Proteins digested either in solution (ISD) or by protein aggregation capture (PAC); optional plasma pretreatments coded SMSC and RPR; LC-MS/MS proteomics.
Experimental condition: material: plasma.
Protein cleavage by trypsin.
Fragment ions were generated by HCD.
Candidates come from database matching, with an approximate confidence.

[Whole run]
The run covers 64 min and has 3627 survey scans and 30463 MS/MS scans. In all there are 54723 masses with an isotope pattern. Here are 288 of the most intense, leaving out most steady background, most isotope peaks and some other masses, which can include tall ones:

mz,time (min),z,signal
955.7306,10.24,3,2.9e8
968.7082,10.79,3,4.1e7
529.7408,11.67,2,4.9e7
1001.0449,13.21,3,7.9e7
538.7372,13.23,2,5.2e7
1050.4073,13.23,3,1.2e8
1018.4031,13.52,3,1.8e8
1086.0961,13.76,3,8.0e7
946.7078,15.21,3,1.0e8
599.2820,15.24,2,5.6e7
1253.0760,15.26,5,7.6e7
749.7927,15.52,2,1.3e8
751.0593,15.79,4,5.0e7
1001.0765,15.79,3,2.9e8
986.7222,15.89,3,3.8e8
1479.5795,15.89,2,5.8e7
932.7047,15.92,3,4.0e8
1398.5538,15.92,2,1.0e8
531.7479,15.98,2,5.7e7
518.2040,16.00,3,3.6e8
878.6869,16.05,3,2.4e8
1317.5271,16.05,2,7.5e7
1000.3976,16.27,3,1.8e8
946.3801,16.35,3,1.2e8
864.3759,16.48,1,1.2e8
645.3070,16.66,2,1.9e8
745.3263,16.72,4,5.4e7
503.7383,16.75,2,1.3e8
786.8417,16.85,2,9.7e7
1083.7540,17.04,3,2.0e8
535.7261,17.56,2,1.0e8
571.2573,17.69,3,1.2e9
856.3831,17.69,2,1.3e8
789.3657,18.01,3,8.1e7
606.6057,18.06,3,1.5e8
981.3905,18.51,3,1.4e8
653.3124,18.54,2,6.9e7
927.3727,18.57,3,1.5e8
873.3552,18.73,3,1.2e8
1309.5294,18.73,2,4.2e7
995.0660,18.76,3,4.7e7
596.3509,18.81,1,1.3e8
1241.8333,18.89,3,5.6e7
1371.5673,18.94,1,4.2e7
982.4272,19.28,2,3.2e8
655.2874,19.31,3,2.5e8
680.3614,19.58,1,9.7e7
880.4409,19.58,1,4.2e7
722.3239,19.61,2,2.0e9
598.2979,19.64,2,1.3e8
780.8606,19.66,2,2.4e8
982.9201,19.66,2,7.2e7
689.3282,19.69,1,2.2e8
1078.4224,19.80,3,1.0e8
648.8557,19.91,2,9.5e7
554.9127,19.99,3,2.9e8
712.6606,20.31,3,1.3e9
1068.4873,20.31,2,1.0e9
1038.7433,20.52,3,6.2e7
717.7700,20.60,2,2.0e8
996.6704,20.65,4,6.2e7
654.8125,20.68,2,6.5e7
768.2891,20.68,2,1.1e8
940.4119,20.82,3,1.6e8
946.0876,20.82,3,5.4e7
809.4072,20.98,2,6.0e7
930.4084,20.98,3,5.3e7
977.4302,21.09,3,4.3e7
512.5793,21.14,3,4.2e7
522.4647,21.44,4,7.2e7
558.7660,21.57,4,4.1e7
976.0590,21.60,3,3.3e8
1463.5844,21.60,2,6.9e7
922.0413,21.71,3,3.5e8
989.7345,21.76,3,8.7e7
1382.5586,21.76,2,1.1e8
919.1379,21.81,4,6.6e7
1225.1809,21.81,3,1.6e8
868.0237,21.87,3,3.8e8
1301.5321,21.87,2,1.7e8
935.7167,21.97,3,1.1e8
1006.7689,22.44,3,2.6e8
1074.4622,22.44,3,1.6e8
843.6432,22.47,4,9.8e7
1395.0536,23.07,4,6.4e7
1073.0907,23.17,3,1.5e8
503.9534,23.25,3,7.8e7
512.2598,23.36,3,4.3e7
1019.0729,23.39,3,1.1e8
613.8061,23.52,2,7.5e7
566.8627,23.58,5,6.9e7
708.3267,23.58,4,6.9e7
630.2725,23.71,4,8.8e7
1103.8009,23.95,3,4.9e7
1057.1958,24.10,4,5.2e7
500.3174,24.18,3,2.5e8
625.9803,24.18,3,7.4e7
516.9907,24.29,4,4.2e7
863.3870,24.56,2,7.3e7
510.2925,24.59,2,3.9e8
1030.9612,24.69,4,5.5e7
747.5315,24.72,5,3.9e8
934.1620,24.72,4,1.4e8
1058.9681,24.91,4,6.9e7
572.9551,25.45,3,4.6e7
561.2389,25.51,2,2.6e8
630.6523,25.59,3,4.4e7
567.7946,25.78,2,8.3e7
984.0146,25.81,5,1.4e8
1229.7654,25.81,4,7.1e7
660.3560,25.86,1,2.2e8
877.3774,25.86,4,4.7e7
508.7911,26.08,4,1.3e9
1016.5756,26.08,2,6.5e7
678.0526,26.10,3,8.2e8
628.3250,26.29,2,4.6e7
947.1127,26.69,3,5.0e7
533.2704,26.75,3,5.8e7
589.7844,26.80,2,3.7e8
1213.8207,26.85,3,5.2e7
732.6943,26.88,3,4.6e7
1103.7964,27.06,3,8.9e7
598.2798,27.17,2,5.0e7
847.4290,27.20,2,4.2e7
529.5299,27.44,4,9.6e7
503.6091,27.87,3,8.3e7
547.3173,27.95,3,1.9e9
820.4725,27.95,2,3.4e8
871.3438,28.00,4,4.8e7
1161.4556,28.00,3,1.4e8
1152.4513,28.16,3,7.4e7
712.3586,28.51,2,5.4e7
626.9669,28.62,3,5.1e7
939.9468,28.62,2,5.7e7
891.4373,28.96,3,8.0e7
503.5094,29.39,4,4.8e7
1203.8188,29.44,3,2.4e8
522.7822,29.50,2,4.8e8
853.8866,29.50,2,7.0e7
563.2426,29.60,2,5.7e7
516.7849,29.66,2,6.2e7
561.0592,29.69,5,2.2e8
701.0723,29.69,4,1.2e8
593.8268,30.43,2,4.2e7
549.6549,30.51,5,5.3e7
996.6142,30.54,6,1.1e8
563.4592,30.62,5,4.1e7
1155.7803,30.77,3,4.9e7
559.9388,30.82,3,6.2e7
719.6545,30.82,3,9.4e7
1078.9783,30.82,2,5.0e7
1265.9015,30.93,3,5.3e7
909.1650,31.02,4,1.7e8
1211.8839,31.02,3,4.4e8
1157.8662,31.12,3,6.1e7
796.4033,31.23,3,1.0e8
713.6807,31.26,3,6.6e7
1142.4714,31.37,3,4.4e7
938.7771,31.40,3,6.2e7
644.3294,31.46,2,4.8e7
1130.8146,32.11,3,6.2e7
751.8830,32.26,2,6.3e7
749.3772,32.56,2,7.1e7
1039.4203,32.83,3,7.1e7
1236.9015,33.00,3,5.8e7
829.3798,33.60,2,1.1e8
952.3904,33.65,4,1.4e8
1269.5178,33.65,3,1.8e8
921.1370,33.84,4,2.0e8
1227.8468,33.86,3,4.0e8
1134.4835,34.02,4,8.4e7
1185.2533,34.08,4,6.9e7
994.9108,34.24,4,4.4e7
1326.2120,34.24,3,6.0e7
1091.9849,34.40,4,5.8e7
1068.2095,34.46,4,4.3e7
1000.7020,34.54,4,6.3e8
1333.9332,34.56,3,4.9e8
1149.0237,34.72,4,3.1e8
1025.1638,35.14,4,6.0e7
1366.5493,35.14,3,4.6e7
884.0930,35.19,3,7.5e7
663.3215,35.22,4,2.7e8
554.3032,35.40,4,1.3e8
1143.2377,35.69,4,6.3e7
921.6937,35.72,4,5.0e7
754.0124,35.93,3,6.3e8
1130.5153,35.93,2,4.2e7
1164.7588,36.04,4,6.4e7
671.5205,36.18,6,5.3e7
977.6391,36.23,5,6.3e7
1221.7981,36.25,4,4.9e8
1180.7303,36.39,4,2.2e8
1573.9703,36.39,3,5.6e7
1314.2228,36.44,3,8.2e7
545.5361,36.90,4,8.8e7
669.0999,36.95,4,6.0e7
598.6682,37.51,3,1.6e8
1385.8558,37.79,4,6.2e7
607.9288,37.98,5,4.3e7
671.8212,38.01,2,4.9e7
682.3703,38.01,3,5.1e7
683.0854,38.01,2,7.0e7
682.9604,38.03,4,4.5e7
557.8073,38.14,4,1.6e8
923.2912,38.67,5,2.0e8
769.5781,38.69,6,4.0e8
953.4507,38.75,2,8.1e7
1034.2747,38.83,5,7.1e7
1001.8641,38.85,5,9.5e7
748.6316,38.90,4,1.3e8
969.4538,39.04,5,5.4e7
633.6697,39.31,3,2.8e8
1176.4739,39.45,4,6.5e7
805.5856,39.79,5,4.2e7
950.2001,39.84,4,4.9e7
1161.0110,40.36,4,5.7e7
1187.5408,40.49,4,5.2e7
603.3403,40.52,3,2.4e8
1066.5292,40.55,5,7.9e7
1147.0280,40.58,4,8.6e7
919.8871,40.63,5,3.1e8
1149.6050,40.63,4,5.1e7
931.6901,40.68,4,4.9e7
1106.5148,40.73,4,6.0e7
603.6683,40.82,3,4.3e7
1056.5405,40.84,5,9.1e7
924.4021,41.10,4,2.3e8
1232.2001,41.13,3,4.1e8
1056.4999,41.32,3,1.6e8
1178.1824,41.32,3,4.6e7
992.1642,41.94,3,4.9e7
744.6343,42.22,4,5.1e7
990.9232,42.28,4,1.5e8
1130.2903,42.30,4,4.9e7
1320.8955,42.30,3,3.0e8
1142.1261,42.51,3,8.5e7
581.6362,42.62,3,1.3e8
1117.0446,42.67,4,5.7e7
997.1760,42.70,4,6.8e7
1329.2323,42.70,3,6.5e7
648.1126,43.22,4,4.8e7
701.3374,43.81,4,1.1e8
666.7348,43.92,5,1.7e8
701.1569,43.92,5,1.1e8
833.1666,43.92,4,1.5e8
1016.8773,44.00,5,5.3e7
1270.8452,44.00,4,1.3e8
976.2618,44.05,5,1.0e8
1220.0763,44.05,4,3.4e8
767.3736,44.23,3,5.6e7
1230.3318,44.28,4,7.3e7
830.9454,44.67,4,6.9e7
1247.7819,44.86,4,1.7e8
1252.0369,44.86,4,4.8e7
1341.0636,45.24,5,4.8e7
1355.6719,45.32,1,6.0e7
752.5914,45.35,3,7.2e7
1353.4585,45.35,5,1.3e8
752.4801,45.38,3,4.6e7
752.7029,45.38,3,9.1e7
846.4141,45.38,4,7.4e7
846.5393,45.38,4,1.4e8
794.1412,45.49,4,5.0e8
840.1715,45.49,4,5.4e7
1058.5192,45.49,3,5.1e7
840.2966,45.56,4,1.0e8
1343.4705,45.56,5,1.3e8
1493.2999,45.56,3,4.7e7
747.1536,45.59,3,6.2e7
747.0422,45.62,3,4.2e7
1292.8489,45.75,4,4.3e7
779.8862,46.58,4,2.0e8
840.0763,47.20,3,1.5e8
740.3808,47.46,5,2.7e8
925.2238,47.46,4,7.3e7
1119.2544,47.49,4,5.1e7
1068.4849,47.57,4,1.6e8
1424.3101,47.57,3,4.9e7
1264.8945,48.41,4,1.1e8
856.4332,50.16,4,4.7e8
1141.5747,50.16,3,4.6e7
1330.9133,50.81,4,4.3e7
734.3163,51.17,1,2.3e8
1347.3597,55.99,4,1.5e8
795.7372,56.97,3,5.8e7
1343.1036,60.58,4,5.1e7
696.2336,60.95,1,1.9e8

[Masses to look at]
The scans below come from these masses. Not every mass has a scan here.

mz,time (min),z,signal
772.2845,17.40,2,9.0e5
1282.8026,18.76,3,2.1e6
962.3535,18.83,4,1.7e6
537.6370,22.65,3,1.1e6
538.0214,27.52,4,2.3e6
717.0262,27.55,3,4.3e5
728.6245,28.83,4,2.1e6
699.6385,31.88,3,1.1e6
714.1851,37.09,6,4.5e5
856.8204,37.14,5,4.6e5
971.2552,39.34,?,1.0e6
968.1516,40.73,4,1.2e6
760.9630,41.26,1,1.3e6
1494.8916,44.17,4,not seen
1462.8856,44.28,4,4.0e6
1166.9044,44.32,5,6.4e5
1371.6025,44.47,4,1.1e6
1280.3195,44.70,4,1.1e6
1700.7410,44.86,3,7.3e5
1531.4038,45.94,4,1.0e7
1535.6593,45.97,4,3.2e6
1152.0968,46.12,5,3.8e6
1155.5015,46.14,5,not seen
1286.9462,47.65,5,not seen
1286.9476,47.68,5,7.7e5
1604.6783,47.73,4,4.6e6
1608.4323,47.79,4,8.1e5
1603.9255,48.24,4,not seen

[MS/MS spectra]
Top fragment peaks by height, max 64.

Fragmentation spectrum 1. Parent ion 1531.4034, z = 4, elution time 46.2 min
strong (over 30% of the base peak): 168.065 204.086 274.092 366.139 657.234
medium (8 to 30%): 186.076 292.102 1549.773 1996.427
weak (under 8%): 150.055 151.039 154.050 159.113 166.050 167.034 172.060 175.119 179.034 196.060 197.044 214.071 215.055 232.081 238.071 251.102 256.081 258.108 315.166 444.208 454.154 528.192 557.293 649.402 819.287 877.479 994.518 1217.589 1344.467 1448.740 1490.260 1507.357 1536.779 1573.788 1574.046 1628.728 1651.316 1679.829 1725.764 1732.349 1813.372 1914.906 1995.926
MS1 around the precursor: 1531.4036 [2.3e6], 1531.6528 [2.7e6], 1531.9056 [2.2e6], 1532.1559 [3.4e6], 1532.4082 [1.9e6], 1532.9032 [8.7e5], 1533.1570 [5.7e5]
Peak assignments: 159.113 (a2), 168.065 (oxonium HexNAc-2H2O), 175.119 (y1), 186.076 (oxonium HexNAc-H2O), 204.086 (oxonium HexNAc), 258.108 (int QE), 274.092 (oxonium NeuAc-H2O), 292.102 (oxonium NeuAc), 315.166 (b3), 366.139 (oxonium HexHexNAc), 444.208 (b4), 528.192 (oxonium Hex2HexNAc), 557.293 (b5), 649.402 (y5), 657.234 (oxonium HexHexNAcNeuAc), 994.518 (y8), 1549.773 (Y1++), 1651.316 (Y2++), 1732.349 (Y3++), 1813.372 (Y4++)
Leading candidate: SVQEIQATFFYFTPN(+3226.13)KTEDTIFLR picked at isotope +1
Certainty: 90%

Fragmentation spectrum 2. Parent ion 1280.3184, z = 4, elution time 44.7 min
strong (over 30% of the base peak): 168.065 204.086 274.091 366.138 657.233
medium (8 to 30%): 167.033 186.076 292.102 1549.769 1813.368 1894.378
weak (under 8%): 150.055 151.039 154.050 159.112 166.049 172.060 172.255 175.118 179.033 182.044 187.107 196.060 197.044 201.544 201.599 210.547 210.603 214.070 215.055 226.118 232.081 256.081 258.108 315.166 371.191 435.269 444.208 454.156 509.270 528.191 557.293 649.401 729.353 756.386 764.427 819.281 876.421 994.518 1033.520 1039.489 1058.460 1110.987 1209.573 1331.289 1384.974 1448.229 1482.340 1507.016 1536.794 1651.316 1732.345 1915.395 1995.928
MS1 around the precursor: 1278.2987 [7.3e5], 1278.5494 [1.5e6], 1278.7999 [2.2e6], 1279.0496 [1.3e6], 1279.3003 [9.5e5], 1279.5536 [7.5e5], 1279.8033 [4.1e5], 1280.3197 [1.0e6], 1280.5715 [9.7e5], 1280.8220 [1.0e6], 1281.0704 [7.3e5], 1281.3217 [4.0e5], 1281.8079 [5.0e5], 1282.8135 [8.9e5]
Peak assignments: 159.112 (a2), 168.065 (oxonium HexNAc-2H2O), 175.118 (y1), 186.076 (oxonium HexNAc-H2O), 187.107 (b2), 204.086 (oxonium HexNAc), 258.108 (int QE), 315.166 (b3), 366.138 (oxonium HexHexNAc), 371.191 (int QEI), 435.269 (y3), 444.208 (b4), 528.191 (oxonium Hex2HexNAc), 557.293 (b5), 649.401 (y5), 756.386 (b7), 764.427 (y6), 994.518 (y8), 1033.520 (Y1+++), 1448.229 (Y0++), 1549.769 (Y1++), 1651.316 (Y2++), 1732.345 (Y3++), 1813.368 (Y4++), 1894.378 (Y5++)
Leading candidate: SVQEIQATFFYFTPNKTEDTIFLR carrying about 2223 Da of N-glycan of unsettled composition
Certainty: 90%

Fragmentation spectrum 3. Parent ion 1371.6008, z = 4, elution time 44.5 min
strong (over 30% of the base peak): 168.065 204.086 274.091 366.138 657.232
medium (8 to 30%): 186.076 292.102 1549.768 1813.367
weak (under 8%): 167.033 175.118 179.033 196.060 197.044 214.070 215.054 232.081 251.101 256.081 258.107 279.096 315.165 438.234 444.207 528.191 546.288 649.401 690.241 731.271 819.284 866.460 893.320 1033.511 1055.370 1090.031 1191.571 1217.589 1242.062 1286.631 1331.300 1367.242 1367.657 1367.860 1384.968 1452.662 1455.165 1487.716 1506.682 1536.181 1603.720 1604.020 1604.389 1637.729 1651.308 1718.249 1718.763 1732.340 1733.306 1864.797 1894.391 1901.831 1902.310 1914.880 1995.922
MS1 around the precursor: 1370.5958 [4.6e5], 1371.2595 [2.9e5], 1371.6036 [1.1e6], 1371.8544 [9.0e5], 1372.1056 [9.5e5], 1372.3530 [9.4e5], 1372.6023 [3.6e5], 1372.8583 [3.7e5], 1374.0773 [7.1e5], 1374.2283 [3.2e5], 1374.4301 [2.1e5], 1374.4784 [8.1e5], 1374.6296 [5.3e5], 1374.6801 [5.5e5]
Peak assignments: nothing assigned
Leading candidate: unidentified

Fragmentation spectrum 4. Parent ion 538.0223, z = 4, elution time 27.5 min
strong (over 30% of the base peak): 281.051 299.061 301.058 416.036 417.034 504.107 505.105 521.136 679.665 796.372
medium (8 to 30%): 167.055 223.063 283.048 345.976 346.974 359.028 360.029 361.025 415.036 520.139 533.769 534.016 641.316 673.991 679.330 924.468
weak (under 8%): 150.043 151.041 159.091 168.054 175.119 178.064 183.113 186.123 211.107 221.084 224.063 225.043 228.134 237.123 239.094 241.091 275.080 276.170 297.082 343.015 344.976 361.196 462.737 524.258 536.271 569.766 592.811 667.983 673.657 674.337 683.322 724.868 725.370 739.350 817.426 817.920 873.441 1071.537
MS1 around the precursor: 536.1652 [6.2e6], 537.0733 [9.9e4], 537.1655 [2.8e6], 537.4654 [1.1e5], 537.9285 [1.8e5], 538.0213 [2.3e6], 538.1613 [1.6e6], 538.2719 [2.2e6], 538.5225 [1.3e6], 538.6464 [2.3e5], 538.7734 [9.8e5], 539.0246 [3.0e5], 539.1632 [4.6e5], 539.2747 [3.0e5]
Peak assignments: 159.091 (imm(W)), 175.119 (y1), 211.107 (b2-NH3), 228.134 (b2), 361.196 (y2), 462.737 (y7++), 524.258 (y3), 533.769 (precursor-NH3++++), 534.016 (precursor-NH3++++ M+1), 536.271 (y8++), 592.811 (y9++), 641.316 (y15+++), 679.330 (y16+++), 679.665 (y16+++ M+1), 683.322 (b6-H2O), 724.868 (y11++), 725.370 (y11++ M+1), 739.350 (y5), 796.372 (y6), 817.426 (y13++), 924.468 (y7), 1071.537 (y8)
Leading candidate: INC(+57.02)QGKTYLFKGSQYWR
Certainty: 99%

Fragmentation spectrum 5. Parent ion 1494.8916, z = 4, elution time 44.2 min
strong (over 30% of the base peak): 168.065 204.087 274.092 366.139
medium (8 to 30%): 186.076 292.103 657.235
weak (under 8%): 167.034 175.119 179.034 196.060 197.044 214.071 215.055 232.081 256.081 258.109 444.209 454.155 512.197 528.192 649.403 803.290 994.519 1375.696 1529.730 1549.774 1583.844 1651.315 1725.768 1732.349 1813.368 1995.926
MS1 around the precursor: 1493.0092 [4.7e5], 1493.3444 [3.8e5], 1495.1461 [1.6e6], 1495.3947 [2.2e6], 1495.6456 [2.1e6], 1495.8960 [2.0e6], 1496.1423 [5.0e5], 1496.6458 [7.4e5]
Peak assignments: nothing assigned
Leading candidate: no reliable match

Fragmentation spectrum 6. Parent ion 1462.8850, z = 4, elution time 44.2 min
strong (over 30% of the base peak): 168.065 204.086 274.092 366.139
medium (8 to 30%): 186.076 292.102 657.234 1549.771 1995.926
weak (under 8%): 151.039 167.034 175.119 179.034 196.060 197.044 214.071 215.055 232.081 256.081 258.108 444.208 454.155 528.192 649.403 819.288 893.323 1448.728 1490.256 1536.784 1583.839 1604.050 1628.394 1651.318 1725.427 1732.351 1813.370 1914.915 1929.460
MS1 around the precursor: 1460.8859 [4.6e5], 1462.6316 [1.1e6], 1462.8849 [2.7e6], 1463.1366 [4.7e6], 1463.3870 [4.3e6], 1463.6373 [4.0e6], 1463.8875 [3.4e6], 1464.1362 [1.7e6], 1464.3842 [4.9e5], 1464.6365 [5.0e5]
Peak assignments: nothing assigned
Leading candidate: no reliable match

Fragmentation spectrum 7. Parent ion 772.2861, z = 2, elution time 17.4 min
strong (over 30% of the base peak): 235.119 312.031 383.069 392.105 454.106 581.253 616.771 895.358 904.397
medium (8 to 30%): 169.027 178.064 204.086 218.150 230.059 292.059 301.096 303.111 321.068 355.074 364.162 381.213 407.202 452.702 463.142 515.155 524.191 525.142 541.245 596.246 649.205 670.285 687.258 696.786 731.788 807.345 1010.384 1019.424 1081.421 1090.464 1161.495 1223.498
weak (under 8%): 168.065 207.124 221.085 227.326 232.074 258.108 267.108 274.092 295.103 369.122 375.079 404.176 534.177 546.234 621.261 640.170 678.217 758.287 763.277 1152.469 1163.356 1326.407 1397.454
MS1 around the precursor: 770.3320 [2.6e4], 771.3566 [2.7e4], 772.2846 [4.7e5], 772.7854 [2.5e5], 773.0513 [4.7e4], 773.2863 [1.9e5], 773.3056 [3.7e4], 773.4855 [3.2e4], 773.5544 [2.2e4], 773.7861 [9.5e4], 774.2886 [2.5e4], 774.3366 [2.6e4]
Peak assignments: 207.124 (int PH-CO), 218.150 (y2), 235.119 (int PH), 258.108 (int AAD), 267.108 (int HE), 312.031 (b2), 355.074 (a3), 364.162 (int PHE), 381.213 (y3), 383.069 (b3), 404.176 (y6++), 452.702 (y7++), 454.106 (b4), 524.191 (int PHEC(+57.02)), 525.142 (b5), 541.245 (y4), 581.253 (y10++), 616.771 (y11++), 640.170 (b6), 670.285 (y5), 687.258 (int PHEC(+57.02)Y), 758.287 (int PHEC(+57.02)YA), 763.277 (precursor-H2O++), 807.345 (y6), 904.397 (y7), 1019.424 (y8), 1090.464 (y9), 1161.495 (y10), 1163.356 (b10), 1326.407 (b11), 1397.454 (b12)
Leading candidate: C(+57.02)C(+47.98)AAADPHEC(+57.02)YAK
Certainty: 90%

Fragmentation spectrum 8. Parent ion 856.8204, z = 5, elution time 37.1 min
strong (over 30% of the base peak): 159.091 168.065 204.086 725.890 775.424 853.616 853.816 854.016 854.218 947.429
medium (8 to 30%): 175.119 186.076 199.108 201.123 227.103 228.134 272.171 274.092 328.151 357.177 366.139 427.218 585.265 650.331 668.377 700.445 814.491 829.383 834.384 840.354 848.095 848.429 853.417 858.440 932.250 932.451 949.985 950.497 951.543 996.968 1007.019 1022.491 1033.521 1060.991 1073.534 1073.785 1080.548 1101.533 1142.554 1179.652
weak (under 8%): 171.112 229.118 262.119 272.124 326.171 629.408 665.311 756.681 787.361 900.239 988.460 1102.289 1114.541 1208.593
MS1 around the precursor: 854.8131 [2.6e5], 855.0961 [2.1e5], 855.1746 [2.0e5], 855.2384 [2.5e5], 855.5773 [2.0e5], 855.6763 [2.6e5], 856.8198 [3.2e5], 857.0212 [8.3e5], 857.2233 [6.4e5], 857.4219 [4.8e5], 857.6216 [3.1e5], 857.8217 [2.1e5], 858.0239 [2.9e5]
Peak assignments: 159.091 (imm(W)), 171.112 (a2), 175.119 (y1), 199.108 (b2), 201.123 (int VT), 227.103 (int PE), 228.134 (int VQ), 229.118 (int EV), 262.119 (int FN), 272.124 (int VDG), 272.171 (y2), 326.171 (int PEV), 328.151 (b3), 357.177 (int EVQ), 427.218 (b4), 629.408 (y5), 668.377 (y12++), 700.445 (y6), 725.890 (y13++), 775.424 (y14++), 787.361 (b7), 814.491 (y7), 834.384 (b15++), 853.417 (precursor-NH3^5), 853.616 (precursor-NH3^5 M+1), 853.816 (precursor-NH3^5 M+2), 854.016 (precursor-NH3^5 M+3), 947.429 (b17++), 949.985 (y16++), 951.543 (y8), 996.968 (b18++), 1007.019 (y17++), 1060.991 (b19++), 1080.548 (y18++), 1179.652 (y10)
Leading candidate: TPEVTC(+57.02)VVVDVSHEDPEVQFNWYVDGVEVHNAKTKPR
Certainty: 99%

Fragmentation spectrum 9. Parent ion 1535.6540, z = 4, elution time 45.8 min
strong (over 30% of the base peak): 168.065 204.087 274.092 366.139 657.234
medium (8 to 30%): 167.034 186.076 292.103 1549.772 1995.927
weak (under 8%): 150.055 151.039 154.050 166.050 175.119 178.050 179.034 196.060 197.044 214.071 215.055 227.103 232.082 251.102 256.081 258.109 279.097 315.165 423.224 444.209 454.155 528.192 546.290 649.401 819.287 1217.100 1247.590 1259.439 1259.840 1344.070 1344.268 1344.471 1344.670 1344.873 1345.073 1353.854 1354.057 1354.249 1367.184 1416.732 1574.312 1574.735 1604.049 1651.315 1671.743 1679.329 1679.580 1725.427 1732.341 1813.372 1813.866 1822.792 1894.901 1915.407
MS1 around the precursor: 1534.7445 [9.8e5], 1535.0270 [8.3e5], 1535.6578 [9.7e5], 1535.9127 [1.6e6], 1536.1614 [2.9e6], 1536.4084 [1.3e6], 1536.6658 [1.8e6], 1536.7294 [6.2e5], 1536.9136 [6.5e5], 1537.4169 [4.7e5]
Peak assignments: nothing assigned
Leading candidate: no confident match

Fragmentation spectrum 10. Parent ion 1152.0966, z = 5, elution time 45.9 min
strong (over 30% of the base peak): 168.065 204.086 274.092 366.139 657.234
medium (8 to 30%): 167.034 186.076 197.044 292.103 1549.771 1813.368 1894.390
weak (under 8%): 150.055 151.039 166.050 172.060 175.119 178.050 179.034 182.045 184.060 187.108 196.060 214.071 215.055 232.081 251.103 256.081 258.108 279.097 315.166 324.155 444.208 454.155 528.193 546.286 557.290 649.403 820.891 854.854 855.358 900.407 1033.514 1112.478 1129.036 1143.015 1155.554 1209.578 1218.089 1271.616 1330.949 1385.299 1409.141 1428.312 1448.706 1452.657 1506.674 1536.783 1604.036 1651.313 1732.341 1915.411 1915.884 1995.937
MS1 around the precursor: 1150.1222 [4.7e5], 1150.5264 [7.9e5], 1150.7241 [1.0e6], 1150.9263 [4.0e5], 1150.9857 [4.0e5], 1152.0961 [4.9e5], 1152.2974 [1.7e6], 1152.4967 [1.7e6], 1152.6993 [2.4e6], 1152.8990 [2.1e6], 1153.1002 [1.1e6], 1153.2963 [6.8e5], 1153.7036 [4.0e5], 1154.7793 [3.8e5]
Peak assignments: 168.065 (oxonium HexNAc-2H2O), 175.119 (y1), 186.076 (oxonium HexNAc-H2O), 187.108 (b2), 204.086 (oxonium HexNAc), 258.108 (int QE), 274.092 (oxonium NeuAc-H2O), 292.103 (oxonium NeuAc), 315.166 (b3), 366.139 (oxonium HexHexNAc), 444.208 (b4), 528.193 (oxonium Hex2HexNAc), 557.290 (b5), 649.403 (y5), 657.234 (oxonium HexHexNAcNeuAc), 1033.514 (Y1+++), 1549.771 (Y1++), 1651.313 (Y2++), 1732.341 (Y3++), 1813.368 (Y4++), 1894.390 (Y5++)
Leading candidate: SVQEIQATFFYFTPN(+2861.00)KTEDTIFLR
Certainty: 90%

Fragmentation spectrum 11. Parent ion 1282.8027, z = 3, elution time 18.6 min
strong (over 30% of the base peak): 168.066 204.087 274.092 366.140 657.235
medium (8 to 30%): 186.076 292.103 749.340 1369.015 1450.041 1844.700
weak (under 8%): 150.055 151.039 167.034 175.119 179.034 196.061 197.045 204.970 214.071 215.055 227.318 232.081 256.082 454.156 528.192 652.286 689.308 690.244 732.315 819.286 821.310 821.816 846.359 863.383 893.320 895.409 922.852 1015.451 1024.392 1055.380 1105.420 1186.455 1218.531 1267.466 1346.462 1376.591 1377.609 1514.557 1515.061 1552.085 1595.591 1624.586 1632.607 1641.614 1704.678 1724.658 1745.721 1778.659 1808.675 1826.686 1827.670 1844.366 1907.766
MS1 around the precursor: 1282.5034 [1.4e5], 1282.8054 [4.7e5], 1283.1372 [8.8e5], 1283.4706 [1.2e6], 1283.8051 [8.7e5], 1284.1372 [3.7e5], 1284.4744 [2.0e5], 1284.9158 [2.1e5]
Peak assignments: 168.066 (oxonium HexNAc-2H2O), 175.119 (y1), 186.076 (oxonium HexNAc-H2O), 204.087 (oxonium HexNAc), 274.092 (oxonium NeuAc-H2O), 292.103 (oxonium NeuAc), 366.140 (oxonium HexHexNAc), 528.192 (oxonium Hex2HexNAc), 652.286 (y5), 657.235 (oxonium HexHexNAcNeuAc), 732.315 (y6-NH3), 749.340 (y6), 821.310 (Y0++), 821.816 (Y0++ M+1), 846.359 (y7-NH3), 863.383 (y7), 922.852 (Y1++), 1024.392 (Y2++), 1105.420 (Y3++), 1186.455 (Y4++), 1267.466 (Y5++), 1641.614 (Y0), 1844.700 (Y1)
Leading candidate: N(+2204.77)C(+57.02)C(+57.02)NTENPPGC(+57.02)YR
Certainty: 90%

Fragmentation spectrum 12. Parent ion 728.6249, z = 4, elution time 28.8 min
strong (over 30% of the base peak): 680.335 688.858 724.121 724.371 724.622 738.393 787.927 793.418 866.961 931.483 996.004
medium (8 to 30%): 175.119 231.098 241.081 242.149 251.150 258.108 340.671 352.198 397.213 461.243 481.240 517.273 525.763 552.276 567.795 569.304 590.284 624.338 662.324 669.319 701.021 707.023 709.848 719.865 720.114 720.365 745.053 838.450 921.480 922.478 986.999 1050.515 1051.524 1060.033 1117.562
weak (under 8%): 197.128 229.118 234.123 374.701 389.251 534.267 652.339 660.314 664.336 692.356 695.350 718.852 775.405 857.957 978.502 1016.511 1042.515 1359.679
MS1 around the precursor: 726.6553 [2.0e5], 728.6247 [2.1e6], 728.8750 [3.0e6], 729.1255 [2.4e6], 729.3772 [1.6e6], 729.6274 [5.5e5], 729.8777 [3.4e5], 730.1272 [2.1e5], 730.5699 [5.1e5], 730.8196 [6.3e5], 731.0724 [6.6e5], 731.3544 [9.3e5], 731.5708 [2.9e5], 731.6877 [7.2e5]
Peak assignments: 175.119 (y1), 229.118 (int VE), 231.098 (int TE), 242.149 (int QI), 251.150 (b2), 258.108 (int QE), 340.671 (b6++), 352.198 (b3), 389.251 (y3), 397.213 (b7++), 461.243 (b8++), 481.240 (b4), 517.273 (y9++), 525.763 (b9++), 534.267 (b5-H2O), 552.276 (b5), 567.795 (y10++), 590.284 (b10++), 624.338 (y11++), 652.339 (a6), 660.314 (b12-H2O++), 662.324 (b6-H2O), 664.336 (y18+++), 669.319 (b12++), 680.335 (b6), 688.858 (y12++), 692.356 (y6), 707.023 (y19+++), 709.848 (b13-H2O++), 718.852 (b13++), 724.121 (precursor-H2O++++), 724.371 (precursor-NH3++++), 724.622 (precursor-NH3++++ M+1), 738.393 (y13++), 775.405 (b7-H2O), 787.927 (y14++), 793.418 (b7), 838.450 (y15++), 857.957 (y16-H2O++), 866.961 (y16++), 921.480 (b8), 922.478 (y17-H2O++), 931.483 (y17++), 986.999 (y18-H2O++), 996.004 (y18++), 1016.511 (y9-NH3), 1050.515 (b9), 1051.524 (y19-NH3++), 1060.033 (y19++), 1117.562 (y10-NH3), 1359.679 (y12-NH3)
Leading candidate: LHTEAQIQEEGTVVELTGRQSSEITR
Certainty: 99%

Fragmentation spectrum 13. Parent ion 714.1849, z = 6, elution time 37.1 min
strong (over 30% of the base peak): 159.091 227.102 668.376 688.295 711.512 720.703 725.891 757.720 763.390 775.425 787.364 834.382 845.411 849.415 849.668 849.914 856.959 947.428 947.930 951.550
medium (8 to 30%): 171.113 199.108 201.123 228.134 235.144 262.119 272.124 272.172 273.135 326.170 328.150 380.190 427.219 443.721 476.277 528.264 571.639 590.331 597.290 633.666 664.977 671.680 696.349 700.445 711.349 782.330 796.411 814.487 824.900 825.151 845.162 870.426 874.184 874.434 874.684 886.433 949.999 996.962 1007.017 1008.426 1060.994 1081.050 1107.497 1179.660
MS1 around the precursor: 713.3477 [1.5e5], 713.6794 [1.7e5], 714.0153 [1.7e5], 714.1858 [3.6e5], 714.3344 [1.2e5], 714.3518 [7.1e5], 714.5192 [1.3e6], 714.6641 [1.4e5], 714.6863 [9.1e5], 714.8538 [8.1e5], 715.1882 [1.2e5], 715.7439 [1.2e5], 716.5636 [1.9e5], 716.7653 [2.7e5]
The same neutral mass as scan 8, at another charge and at about the same time. Recurring here: scan 8's y7, y8, y10, y12++, y13++, y14++, y16++ and y17++.
Peak assignments: 159.091 (imm(W)), 171.113 (a2), 199.108 (b2), 201.123 (int VT), 227.102 (int PE), 228.134 (int VQ), 262.119 (int FN), 272.124 (int VDG), 272.172 (y2), 326.170 (int PEV), 328.150 (b3), 427.219 (b4), 476.277 (y8++), 528.264 (b5), 571.639 (y15+++), 590.331 (y10++), 633.666 (y16+++), 668.376 (y12++), 671.680 (y17+++), 688.295 (b6), 700.445 (y6), 711.349 (precursor-NH3^6), 711.512 (precursor-NH3^6 M+1), 720.703 (y18+++), 725.891 (y13++), 763.390 (y19+++), 775.425 (y14++), 787.364 (b7), 796.411 (y20+++), 814.487 (y7), 834.382 (b15++), 856.959 (y15++), 886.433 (b8), 947.428 (b17++), 947.930 (b17++ M+1), 949.999 (y16++), 951.550 (y8), 996.962 (b18++), 1007.017 (y17++), 1060.994 (b19++), 1179.660 (y10)
Leading candidate: TPEVTC(+57.02)VVVDVSHEDPEVQFNWYVDGVEVHNAKTKPR
Certainty: 99%

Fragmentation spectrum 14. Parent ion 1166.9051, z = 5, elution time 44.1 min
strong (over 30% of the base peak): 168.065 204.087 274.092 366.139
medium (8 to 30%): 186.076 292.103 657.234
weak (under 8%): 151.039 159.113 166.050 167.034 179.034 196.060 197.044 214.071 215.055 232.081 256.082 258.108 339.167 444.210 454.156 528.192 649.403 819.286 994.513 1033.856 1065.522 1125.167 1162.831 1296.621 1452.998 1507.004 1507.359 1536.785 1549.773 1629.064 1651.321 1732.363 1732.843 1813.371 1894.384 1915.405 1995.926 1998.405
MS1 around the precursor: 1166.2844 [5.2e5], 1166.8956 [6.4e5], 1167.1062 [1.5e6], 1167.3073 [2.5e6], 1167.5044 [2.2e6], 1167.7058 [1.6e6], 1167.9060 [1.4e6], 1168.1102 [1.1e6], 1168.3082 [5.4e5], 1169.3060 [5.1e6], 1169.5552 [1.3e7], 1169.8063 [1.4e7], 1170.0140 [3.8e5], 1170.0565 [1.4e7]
Peak assignments: nothing assigned
Leading candidate: unknown

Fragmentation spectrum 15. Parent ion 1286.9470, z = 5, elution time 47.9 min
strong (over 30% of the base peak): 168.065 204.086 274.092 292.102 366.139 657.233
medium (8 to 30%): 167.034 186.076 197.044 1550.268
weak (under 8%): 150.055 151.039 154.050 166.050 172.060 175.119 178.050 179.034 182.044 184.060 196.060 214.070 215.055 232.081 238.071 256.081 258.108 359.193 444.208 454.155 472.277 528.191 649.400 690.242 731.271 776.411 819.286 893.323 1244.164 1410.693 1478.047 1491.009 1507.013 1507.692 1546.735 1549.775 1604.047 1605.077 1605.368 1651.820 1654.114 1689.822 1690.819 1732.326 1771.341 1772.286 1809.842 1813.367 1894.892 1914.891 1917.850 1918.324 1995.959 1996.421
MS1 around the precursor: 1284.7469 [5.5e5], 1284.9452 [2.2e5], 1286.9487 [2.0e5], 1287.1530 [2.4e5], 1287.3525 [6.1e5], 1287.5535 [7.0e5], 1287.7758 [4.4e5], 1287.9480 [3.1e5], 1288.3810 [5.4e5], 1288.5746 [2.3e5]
Peak assignments: nothing assigned
Leading candidate: none found

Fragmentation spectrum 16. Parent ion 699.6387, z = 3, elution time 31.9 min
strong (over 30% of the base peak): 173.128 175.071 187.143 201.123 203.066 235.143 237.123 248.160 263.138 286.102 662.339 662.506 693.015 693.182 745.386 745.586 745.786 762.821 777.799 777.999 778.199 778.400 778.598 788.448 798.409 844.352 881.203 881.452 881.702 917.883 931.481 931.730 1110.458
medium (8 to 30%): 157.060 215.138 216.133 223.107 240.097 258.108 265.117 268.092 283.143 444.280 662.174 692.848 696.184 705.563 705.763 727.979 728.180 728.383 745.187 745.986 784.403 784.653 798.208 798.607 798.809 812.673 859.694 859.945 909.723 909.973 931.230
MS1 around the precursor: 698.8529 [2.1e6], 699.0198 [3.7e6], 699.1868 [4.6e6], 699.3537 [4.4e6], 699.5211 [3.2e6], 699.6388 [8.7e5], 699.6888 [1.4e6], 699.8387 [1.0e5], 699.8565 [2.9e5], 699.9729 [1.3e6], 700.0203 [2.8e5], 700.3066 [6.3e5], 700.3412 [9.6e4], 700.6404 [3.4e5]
Peak assignments: 235.143 (a2), 263.138 (b2), 762.821 (y13++), 844.352 (y14++), 917.883 (y15++), 1110.458 (y9)
Leading candidate: VYFYGDEISFSC(+57.02)HETSR
Certainty: 80%
Could also be: something unlisted, probability 20%

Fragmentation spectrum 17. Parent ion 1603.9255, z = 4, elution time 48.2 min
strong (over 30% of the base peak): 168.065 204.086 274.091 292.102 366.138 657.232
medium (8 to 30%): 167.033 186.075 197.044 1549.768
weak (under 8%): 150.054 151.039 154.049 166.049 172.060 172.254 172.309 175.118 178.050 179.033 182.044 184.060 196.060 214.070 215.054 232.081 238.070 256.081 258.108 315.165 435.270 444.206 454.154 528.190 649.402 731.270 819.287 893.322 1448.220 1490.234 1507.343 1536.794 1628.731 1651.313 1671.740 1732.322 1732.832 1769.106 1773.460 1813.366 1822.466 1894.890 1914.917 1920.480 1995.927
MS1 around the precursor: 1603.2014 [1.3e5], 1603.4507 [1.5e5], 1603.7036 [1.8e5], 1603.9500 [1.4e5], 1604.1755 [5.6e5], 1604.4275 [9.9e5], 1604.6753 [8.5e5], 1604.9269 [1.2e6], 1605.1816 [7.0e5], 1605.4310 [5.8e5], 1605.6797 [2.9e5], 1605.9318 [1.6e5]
Peak assignments: 168.065 (oxonium HexNAc-2H2O), 175.118 (y1), 186.075 (oxonium HexNAc-H2O), 204.086 (oxonium HexNAc), 258.108 (int QE), 274.091 (oxonium NeuAc-H2O), 292.102 (oxonium NeuAc), 315.165 (b3), 366.138 (oxonium HexHexNAc), 435.270 (y3), 444.206 (b4), 528.190 (oxonium Hex2HexNAc), 649.402 (y5), 657.232 (oxonium HexHexNAcNeuAc), 1448.220 (Y0++), 1549.768 (Y1++), 1651.313 (Y2++), 1732.322 (Y3++), 1732.832 (Y3++ M+1), 1813.366 (Y4++)
Leading candidate: SVQEIQATFFYFTPN(+3517.23)KTEDTIFLR
Certainty: 90%

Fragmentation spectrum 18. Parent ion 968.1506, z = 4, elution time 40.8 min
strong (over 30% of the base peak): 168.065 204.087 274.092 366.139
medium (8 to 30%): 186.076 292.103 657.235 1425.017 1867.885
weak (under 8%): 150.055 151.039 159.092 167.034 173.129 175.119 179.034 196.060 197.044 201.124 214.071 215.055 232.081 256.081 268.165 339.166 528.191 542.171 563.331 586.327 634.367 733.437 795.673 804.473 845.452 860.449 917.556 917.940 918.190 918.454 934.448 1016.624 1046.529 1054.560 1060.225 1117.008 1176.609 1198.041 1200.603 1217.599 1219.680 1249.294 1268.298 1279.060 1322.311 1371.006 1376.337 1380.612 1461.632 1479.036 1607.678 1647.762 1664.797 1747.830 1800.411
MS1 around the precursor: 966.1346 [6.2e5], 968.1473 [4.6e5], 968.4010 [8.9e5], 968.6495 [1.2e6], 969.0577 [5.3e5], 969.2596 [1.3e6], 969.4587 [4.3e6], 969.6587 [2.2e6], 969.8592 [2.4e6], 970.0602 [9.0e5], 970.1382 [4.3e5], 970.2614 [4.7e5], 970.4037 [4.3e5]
Peak assignments: 168.065 (oxonium HexNAc-2H2O), 175.119 (y1), 186.076 (oxonium HexNAc-H2O), 204.087 (oxonium HexNAc), 274.092 (oxonium NeuAc-H2O), 292.103 (oxonium NeuAc), 366.139 (oxonium HexHexNAc), 528.191 (oxonium Hex2HexNAc), 563.331 (y5), 634.367 (y6), 657.235 (oxonium HexHexNAcNeuAc), 733.437 (y7), 804.473 (y8), 917.556 (y9), 934.448 (Y1++), 1016.624 (y10), 1117.008 (Y3++), 1198.041 (Y4++), 1279.060 (Y5++), 1664.797 (Y0), 1867.885 (Y1)
Leading candidate: GC(+57.02)N(+2204.77)DSDVLAVAGFALR
Certainty: 90%

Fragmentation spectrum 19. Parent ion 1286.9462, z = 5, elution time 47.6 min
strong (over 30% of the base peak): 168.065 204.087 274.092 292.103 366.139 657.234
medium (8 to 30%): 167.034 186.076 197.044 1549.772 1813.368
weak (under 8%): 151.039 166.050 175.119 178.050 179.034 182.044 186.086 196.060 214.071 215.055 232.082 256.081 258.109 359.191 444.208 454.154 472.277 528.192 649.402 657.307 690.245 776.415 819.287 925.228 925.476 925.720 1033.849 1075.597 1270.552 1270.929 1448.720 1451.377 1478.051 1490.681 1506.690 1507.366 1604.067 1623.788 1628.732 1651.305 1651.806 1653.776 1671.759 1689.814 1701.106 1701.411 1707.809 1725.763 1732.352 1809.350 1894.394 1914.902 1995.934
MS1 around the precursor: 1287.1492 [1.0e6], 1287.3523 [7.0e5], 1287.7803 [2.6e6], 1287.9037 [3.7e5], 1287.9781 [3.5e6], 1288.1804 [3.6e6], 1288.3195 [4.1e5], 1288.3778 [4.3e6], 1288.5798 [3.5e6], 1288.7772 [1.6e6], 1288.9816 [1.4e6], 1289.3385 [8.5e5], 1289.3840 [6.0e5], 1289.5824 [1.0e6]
Peak assignments: nothing assigned
Leading candidate: no reliable match

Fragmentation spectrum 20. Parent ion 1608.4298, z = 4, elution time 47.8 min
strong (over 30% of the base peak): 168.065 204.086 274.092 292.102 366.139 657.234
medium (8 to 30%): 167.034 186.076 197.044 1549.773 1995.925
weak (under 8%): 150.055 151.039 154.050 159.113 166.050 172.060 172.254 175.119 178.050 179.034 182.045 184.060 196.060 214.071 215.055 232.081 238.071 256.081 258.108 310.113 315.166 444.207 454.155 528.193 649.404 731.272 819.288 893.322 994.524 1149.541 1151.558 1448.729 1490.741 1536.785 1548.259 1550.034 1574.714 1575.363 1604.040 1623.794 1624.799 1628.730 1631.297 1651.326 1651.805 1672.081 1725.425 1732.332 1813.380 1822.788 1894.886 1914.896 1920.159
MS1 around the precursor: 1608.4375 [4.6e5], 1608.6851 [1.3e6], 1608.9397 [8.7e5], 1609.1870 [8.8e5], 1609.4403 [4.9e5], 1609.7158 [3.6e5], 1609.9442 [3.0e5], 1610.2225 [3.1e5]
Peak assignments: 159.113 (a2), 168.065 (oxonium HexNAc-2H2O), 175.119 (y1), 186.076 (oxonium HexNAc-H2O), 204.086 (oxonium HexNAc), 258.108 (int QE), 274.092 (oxonium NeuAc-H2O), 292.102 (oxonium NeuAc), 315.166 (b3), 366.139 (oxonium HexHexNAc), 444.207 (b4), 528.193 (oxonium Hex2HexNAc), 649.404 (y5), 657.234 (oxonium HexHexNAcNeuAc), 994.524 (y8), 1151.558 (b10), 1549.773 (Y1++), 1651.326 (Y2++), 1732.332 (Y3++), 1813.380 (Y4++)
Leading candidate: SVQEIQATFFYFTPNKTEDTIFLR carrying about 3535 Da of N-glycan of unsettled composition
Certainty: 90%

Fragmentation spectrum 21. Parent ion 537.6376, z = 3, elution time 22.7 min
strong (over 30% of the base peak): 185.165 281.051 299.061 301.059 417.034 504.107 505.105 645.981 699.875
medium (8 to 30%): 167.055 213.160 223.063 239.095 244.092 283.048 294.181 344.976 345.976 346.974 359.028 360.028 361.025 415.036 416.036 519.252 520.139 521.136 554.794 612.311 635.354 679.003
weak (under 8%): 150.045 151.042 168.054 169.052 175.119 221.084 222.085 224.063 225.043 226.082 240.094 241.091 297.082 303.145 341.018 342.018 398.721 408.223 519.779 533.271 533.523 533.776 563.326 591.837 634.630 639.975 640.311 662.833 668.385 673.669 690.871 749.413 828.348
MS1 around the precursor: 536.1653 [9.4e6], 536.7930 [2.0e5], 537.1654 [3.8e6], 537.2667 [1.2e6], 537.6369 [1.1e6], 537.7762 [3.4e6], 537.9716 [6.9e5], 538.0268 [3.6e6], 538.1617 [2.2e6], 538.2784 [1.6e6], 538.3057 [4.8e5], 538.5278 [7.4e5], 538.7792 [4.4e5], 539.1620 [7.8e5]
Peak assignments: 175.119 (y1), 185.165 (a2), 213.160 (b2), 398.721 (y7-NH3++), 563.326 (y11++), 591.837 (y12++), 635.354 (y13++), 668.385 (y6-NH3), 690.871 (y14-H2O++), 699.875 (y14++), 749.413 (y15++)
Leading candidate: LVESGGGVVQPGRSLR
Certainty: 90%

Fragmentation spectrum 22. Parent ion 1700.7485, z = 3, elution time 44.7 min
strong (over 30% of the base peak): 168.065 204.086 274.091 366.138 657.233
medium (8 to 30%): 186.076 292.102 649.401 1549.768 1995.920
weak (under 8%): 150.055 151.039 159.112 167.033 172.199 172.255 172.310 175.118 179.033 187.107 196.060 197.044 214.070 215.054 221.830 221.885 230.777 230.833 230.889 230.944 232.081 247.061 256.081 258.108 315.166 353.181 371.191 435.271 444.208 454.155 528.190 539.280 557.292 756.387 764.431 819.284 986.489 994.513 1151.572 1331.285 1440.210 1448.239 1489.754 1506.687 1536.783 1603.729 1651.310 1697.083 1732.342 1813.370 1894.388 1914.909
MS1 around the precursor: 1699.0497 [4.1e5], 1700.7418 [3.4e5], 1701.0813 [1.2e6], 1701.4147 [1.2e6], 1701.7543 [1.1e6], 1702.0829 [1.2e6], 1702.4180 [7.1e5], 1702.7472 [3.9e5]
Peak assignments: 159.112 (a2), 168.065 (oxonium HexNAc-2H2O), 175.118 (y1), 186.076 (oxonium HexNAc-H2O), 187.107 (b2), 204.086 (oxonium HexNAc), 258.108 (int QE), 274.091 (oxonium NeuAc-H2O), 292.102 (oxonium NeuAc), 315.166 (b3), 353.181 (int QEI-H2O), 366.138 (oxonium HexHexNAc), 371.191 (int QEI), 435.271 (y3), 444.208 (b4), 528.190 (oxonium Hex2HexNAc), 539.280 (b5-H2O), 557.292 (b5), 649.401 (y5), 657.233 (oxonium HexHexNAcNeuAc), 756.387 (b7), 764.431 (y6), 986.489 (b9-H2O), 994.513 (y8), 1151.572 (b10), 1448.239 (Y0++), 1549.768 (Y1++), 1651.310 (Y2++), 1732.342 (Y3++), 1813.370 (Y4++), 1894.388 (Y5++)
Leading candidate: SVQEIQATFFYFTPN(+2204.77)KTEDTIFLR
Certainty: 90%

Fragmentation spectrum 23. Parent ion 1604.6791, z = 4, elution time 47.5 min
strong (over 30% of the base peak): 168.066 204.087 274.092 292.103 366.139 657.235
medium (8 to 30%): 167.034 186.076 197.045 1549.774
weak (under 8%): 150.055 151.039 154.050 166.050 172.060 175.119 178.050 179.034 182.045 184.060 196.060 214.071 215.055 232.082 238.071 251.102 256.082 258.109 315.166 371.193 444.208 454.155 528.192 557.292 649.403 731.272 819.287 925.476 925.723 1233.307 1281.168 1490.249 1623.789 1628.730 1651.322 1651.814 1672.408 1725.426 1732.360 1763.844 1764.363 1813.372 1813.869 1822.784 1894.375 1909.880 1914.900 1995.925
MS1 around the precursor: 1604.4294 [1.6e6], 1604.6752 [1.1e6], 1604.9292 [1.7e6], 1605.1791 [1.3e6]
Peak assignments: 168.066 (oxonium HexNAc-2H2O), 175.119 (y1), 186.076 (oxonium HexNAc-H2O), 204.087 (oxonium HexNAc), 258.109 (int QE), 274.092 (oxonium NeuAc-H2O), 292.103 (oxonium NeuAc), 315.166 (b3), 366.139 (oxonium HexHexNAc), 371.193 (int QEI), 444.208 (b4), 528.192 (oxonium Hex2HexNAc), 557.292 (b5), 649.403 (y5), 657.235 (oxonium HexHexNAcNeuAc), 1549.774 (Y1++), 1651.322 (Y2++), 1651.814 (Y2++ M+1), 1813.372 (Y4++), 1813.869 (Y4++ M+1), 1894.375 (Y5++)
Leading candidate: SVQEIQATFFYFTPNKTEDTIFLR with an N-glycan of about 3518 Da, composition not settled, taking the precursor as the M+2 isotope peak
Certainty: 90%

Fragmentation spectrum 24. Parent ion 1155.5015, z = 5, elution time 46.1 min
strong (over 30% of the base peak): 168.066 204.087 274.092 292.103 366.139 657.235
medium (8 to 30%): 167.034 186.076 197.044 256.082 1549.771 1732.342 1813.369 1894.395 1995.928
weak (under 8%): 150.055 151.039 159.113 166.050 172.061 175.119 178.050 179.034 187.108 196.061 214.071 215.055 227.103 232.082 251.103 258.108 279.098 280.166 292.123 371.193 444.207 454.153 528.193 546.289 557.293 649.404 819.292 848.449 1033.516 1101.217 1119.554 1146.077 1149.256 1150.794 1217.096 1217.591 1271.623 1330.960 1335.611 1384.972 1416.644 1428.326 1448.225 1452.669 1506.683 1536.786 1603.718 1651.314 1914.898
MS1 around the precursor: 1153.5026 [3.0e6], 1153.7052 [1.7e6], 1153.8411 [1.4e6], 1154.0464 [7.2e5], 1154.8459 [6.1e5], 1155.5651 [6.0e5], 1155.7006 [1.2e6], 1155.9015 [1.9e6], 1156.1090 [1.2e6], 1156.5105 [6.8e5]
Peak assignments: 159.113 (a2), 168.066 (oxonium HexNAc-2H2O), 175.119 (y1), 186.076 (oxonium HexNAc-H2O), 187.108 (b2), 204.087 (oxonium HexNAc), 258.108 (int QE), 274.092 (oxonium NeuAc-H2O), 292.103 (oxonium NeuAc), 366.139 (oxonium HexHexNAc), 371.193 (int QEI), 444.207 (b4), 528.193 (oxonium Hex2HexNAc), 557.293 (b5), 649.404 (y5), 657.235 (oxonium HexHexNAcNeuAc), 1033.516 (Y1+++), 1101.217 (Y2+++), 1448.225 (Y0++), 1549.771 (Y1++), 1651.314 (Y2++), 1732.342 (Y3++), 1813.369 (Y4++), 1894.395 (Y5++)
Leading candidate: SVQEIQATFFYFTPN(+2878.02)KTEDTIFLR
Certainty: 90%

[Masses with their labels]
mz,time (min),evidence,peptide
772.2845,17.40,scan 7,C(+57.02)C(+47.98)AAADPHEC(+57.02)YAK
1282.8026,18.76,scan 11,N(+2204.77)C(+57.02)C(+57.02)NTENPPGC(+57.02)YR
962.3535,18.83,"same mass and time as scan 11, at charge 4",N(+2204.77)C(+57.02)C(+57.02)NTENPPGC(+57.02)YR
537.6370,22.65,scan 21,LVESGGGVVQPGRSLR
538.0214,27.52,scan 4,INC(+57.02)QGKTYLFKGSQYWR
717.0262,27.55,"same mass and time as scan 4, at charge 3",INC(+57.02)QGKTYLFKGSQYWR
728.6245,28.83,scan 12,LHTEAQIQEEGTVVELTGRQSSEITR
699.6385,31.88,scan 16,VYFYGDEISFSC(+57.02)HETSR (uncertain)
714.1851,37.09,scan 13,TPEVTC(+57.02)VVVDVSHEDPEVQFNWYVDGVEVHNAKTKPR
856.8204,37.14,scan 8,TPEVTC(+57.02)VVVDVSHEDPEVQFNWYVDGVEVHNAKTKPR
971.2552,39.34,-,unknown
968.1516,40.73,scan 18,GC(+57.02)N(+2204.77)DSDVLAVAGFALR
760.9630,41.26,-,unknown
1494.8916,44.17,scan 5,unknown
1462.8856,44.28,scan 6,unknown
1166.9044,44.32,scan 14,unknown
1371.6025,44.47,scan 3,unknown
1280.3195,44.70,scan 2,"SVQEIQATFFYFTPNKTEDTIFLR with an N-glycan of about 2223 Da, composition not settled"
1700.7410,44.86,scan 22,SVQEIQATFFYFTPN(+2204.77)KTEDTIFLR
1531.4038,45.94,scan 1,SVQEIQATFFYFTPN(+3226.13)KTEDTIFLR picked at isotope +1
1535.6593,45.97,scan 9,unknown
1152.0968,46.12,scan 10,SVQEIQATFFYFTPN(+2861.00)KTEDTIFLR
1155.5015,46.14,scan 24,SVQEIQATFFYFTPN(+2878.02)KTEDTIFLR
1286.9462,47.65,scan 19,unknown
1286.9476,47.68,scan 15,unknown
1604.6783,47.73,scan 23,"SVQEIQATFFYFTPNKTEDTIFLR with an N-glycan of about 3518 Da, composition not settled, taking the precursor as the M+2 isotope peak"
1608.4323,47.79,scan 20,SVQEIQATFFYFTPNKTEDTIFLR carrying about 3535 Da of N-glycan of unsettled composition
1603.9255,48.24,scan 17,SVQEIQATFFYFTPN(+3517.23)KTEDTIFLR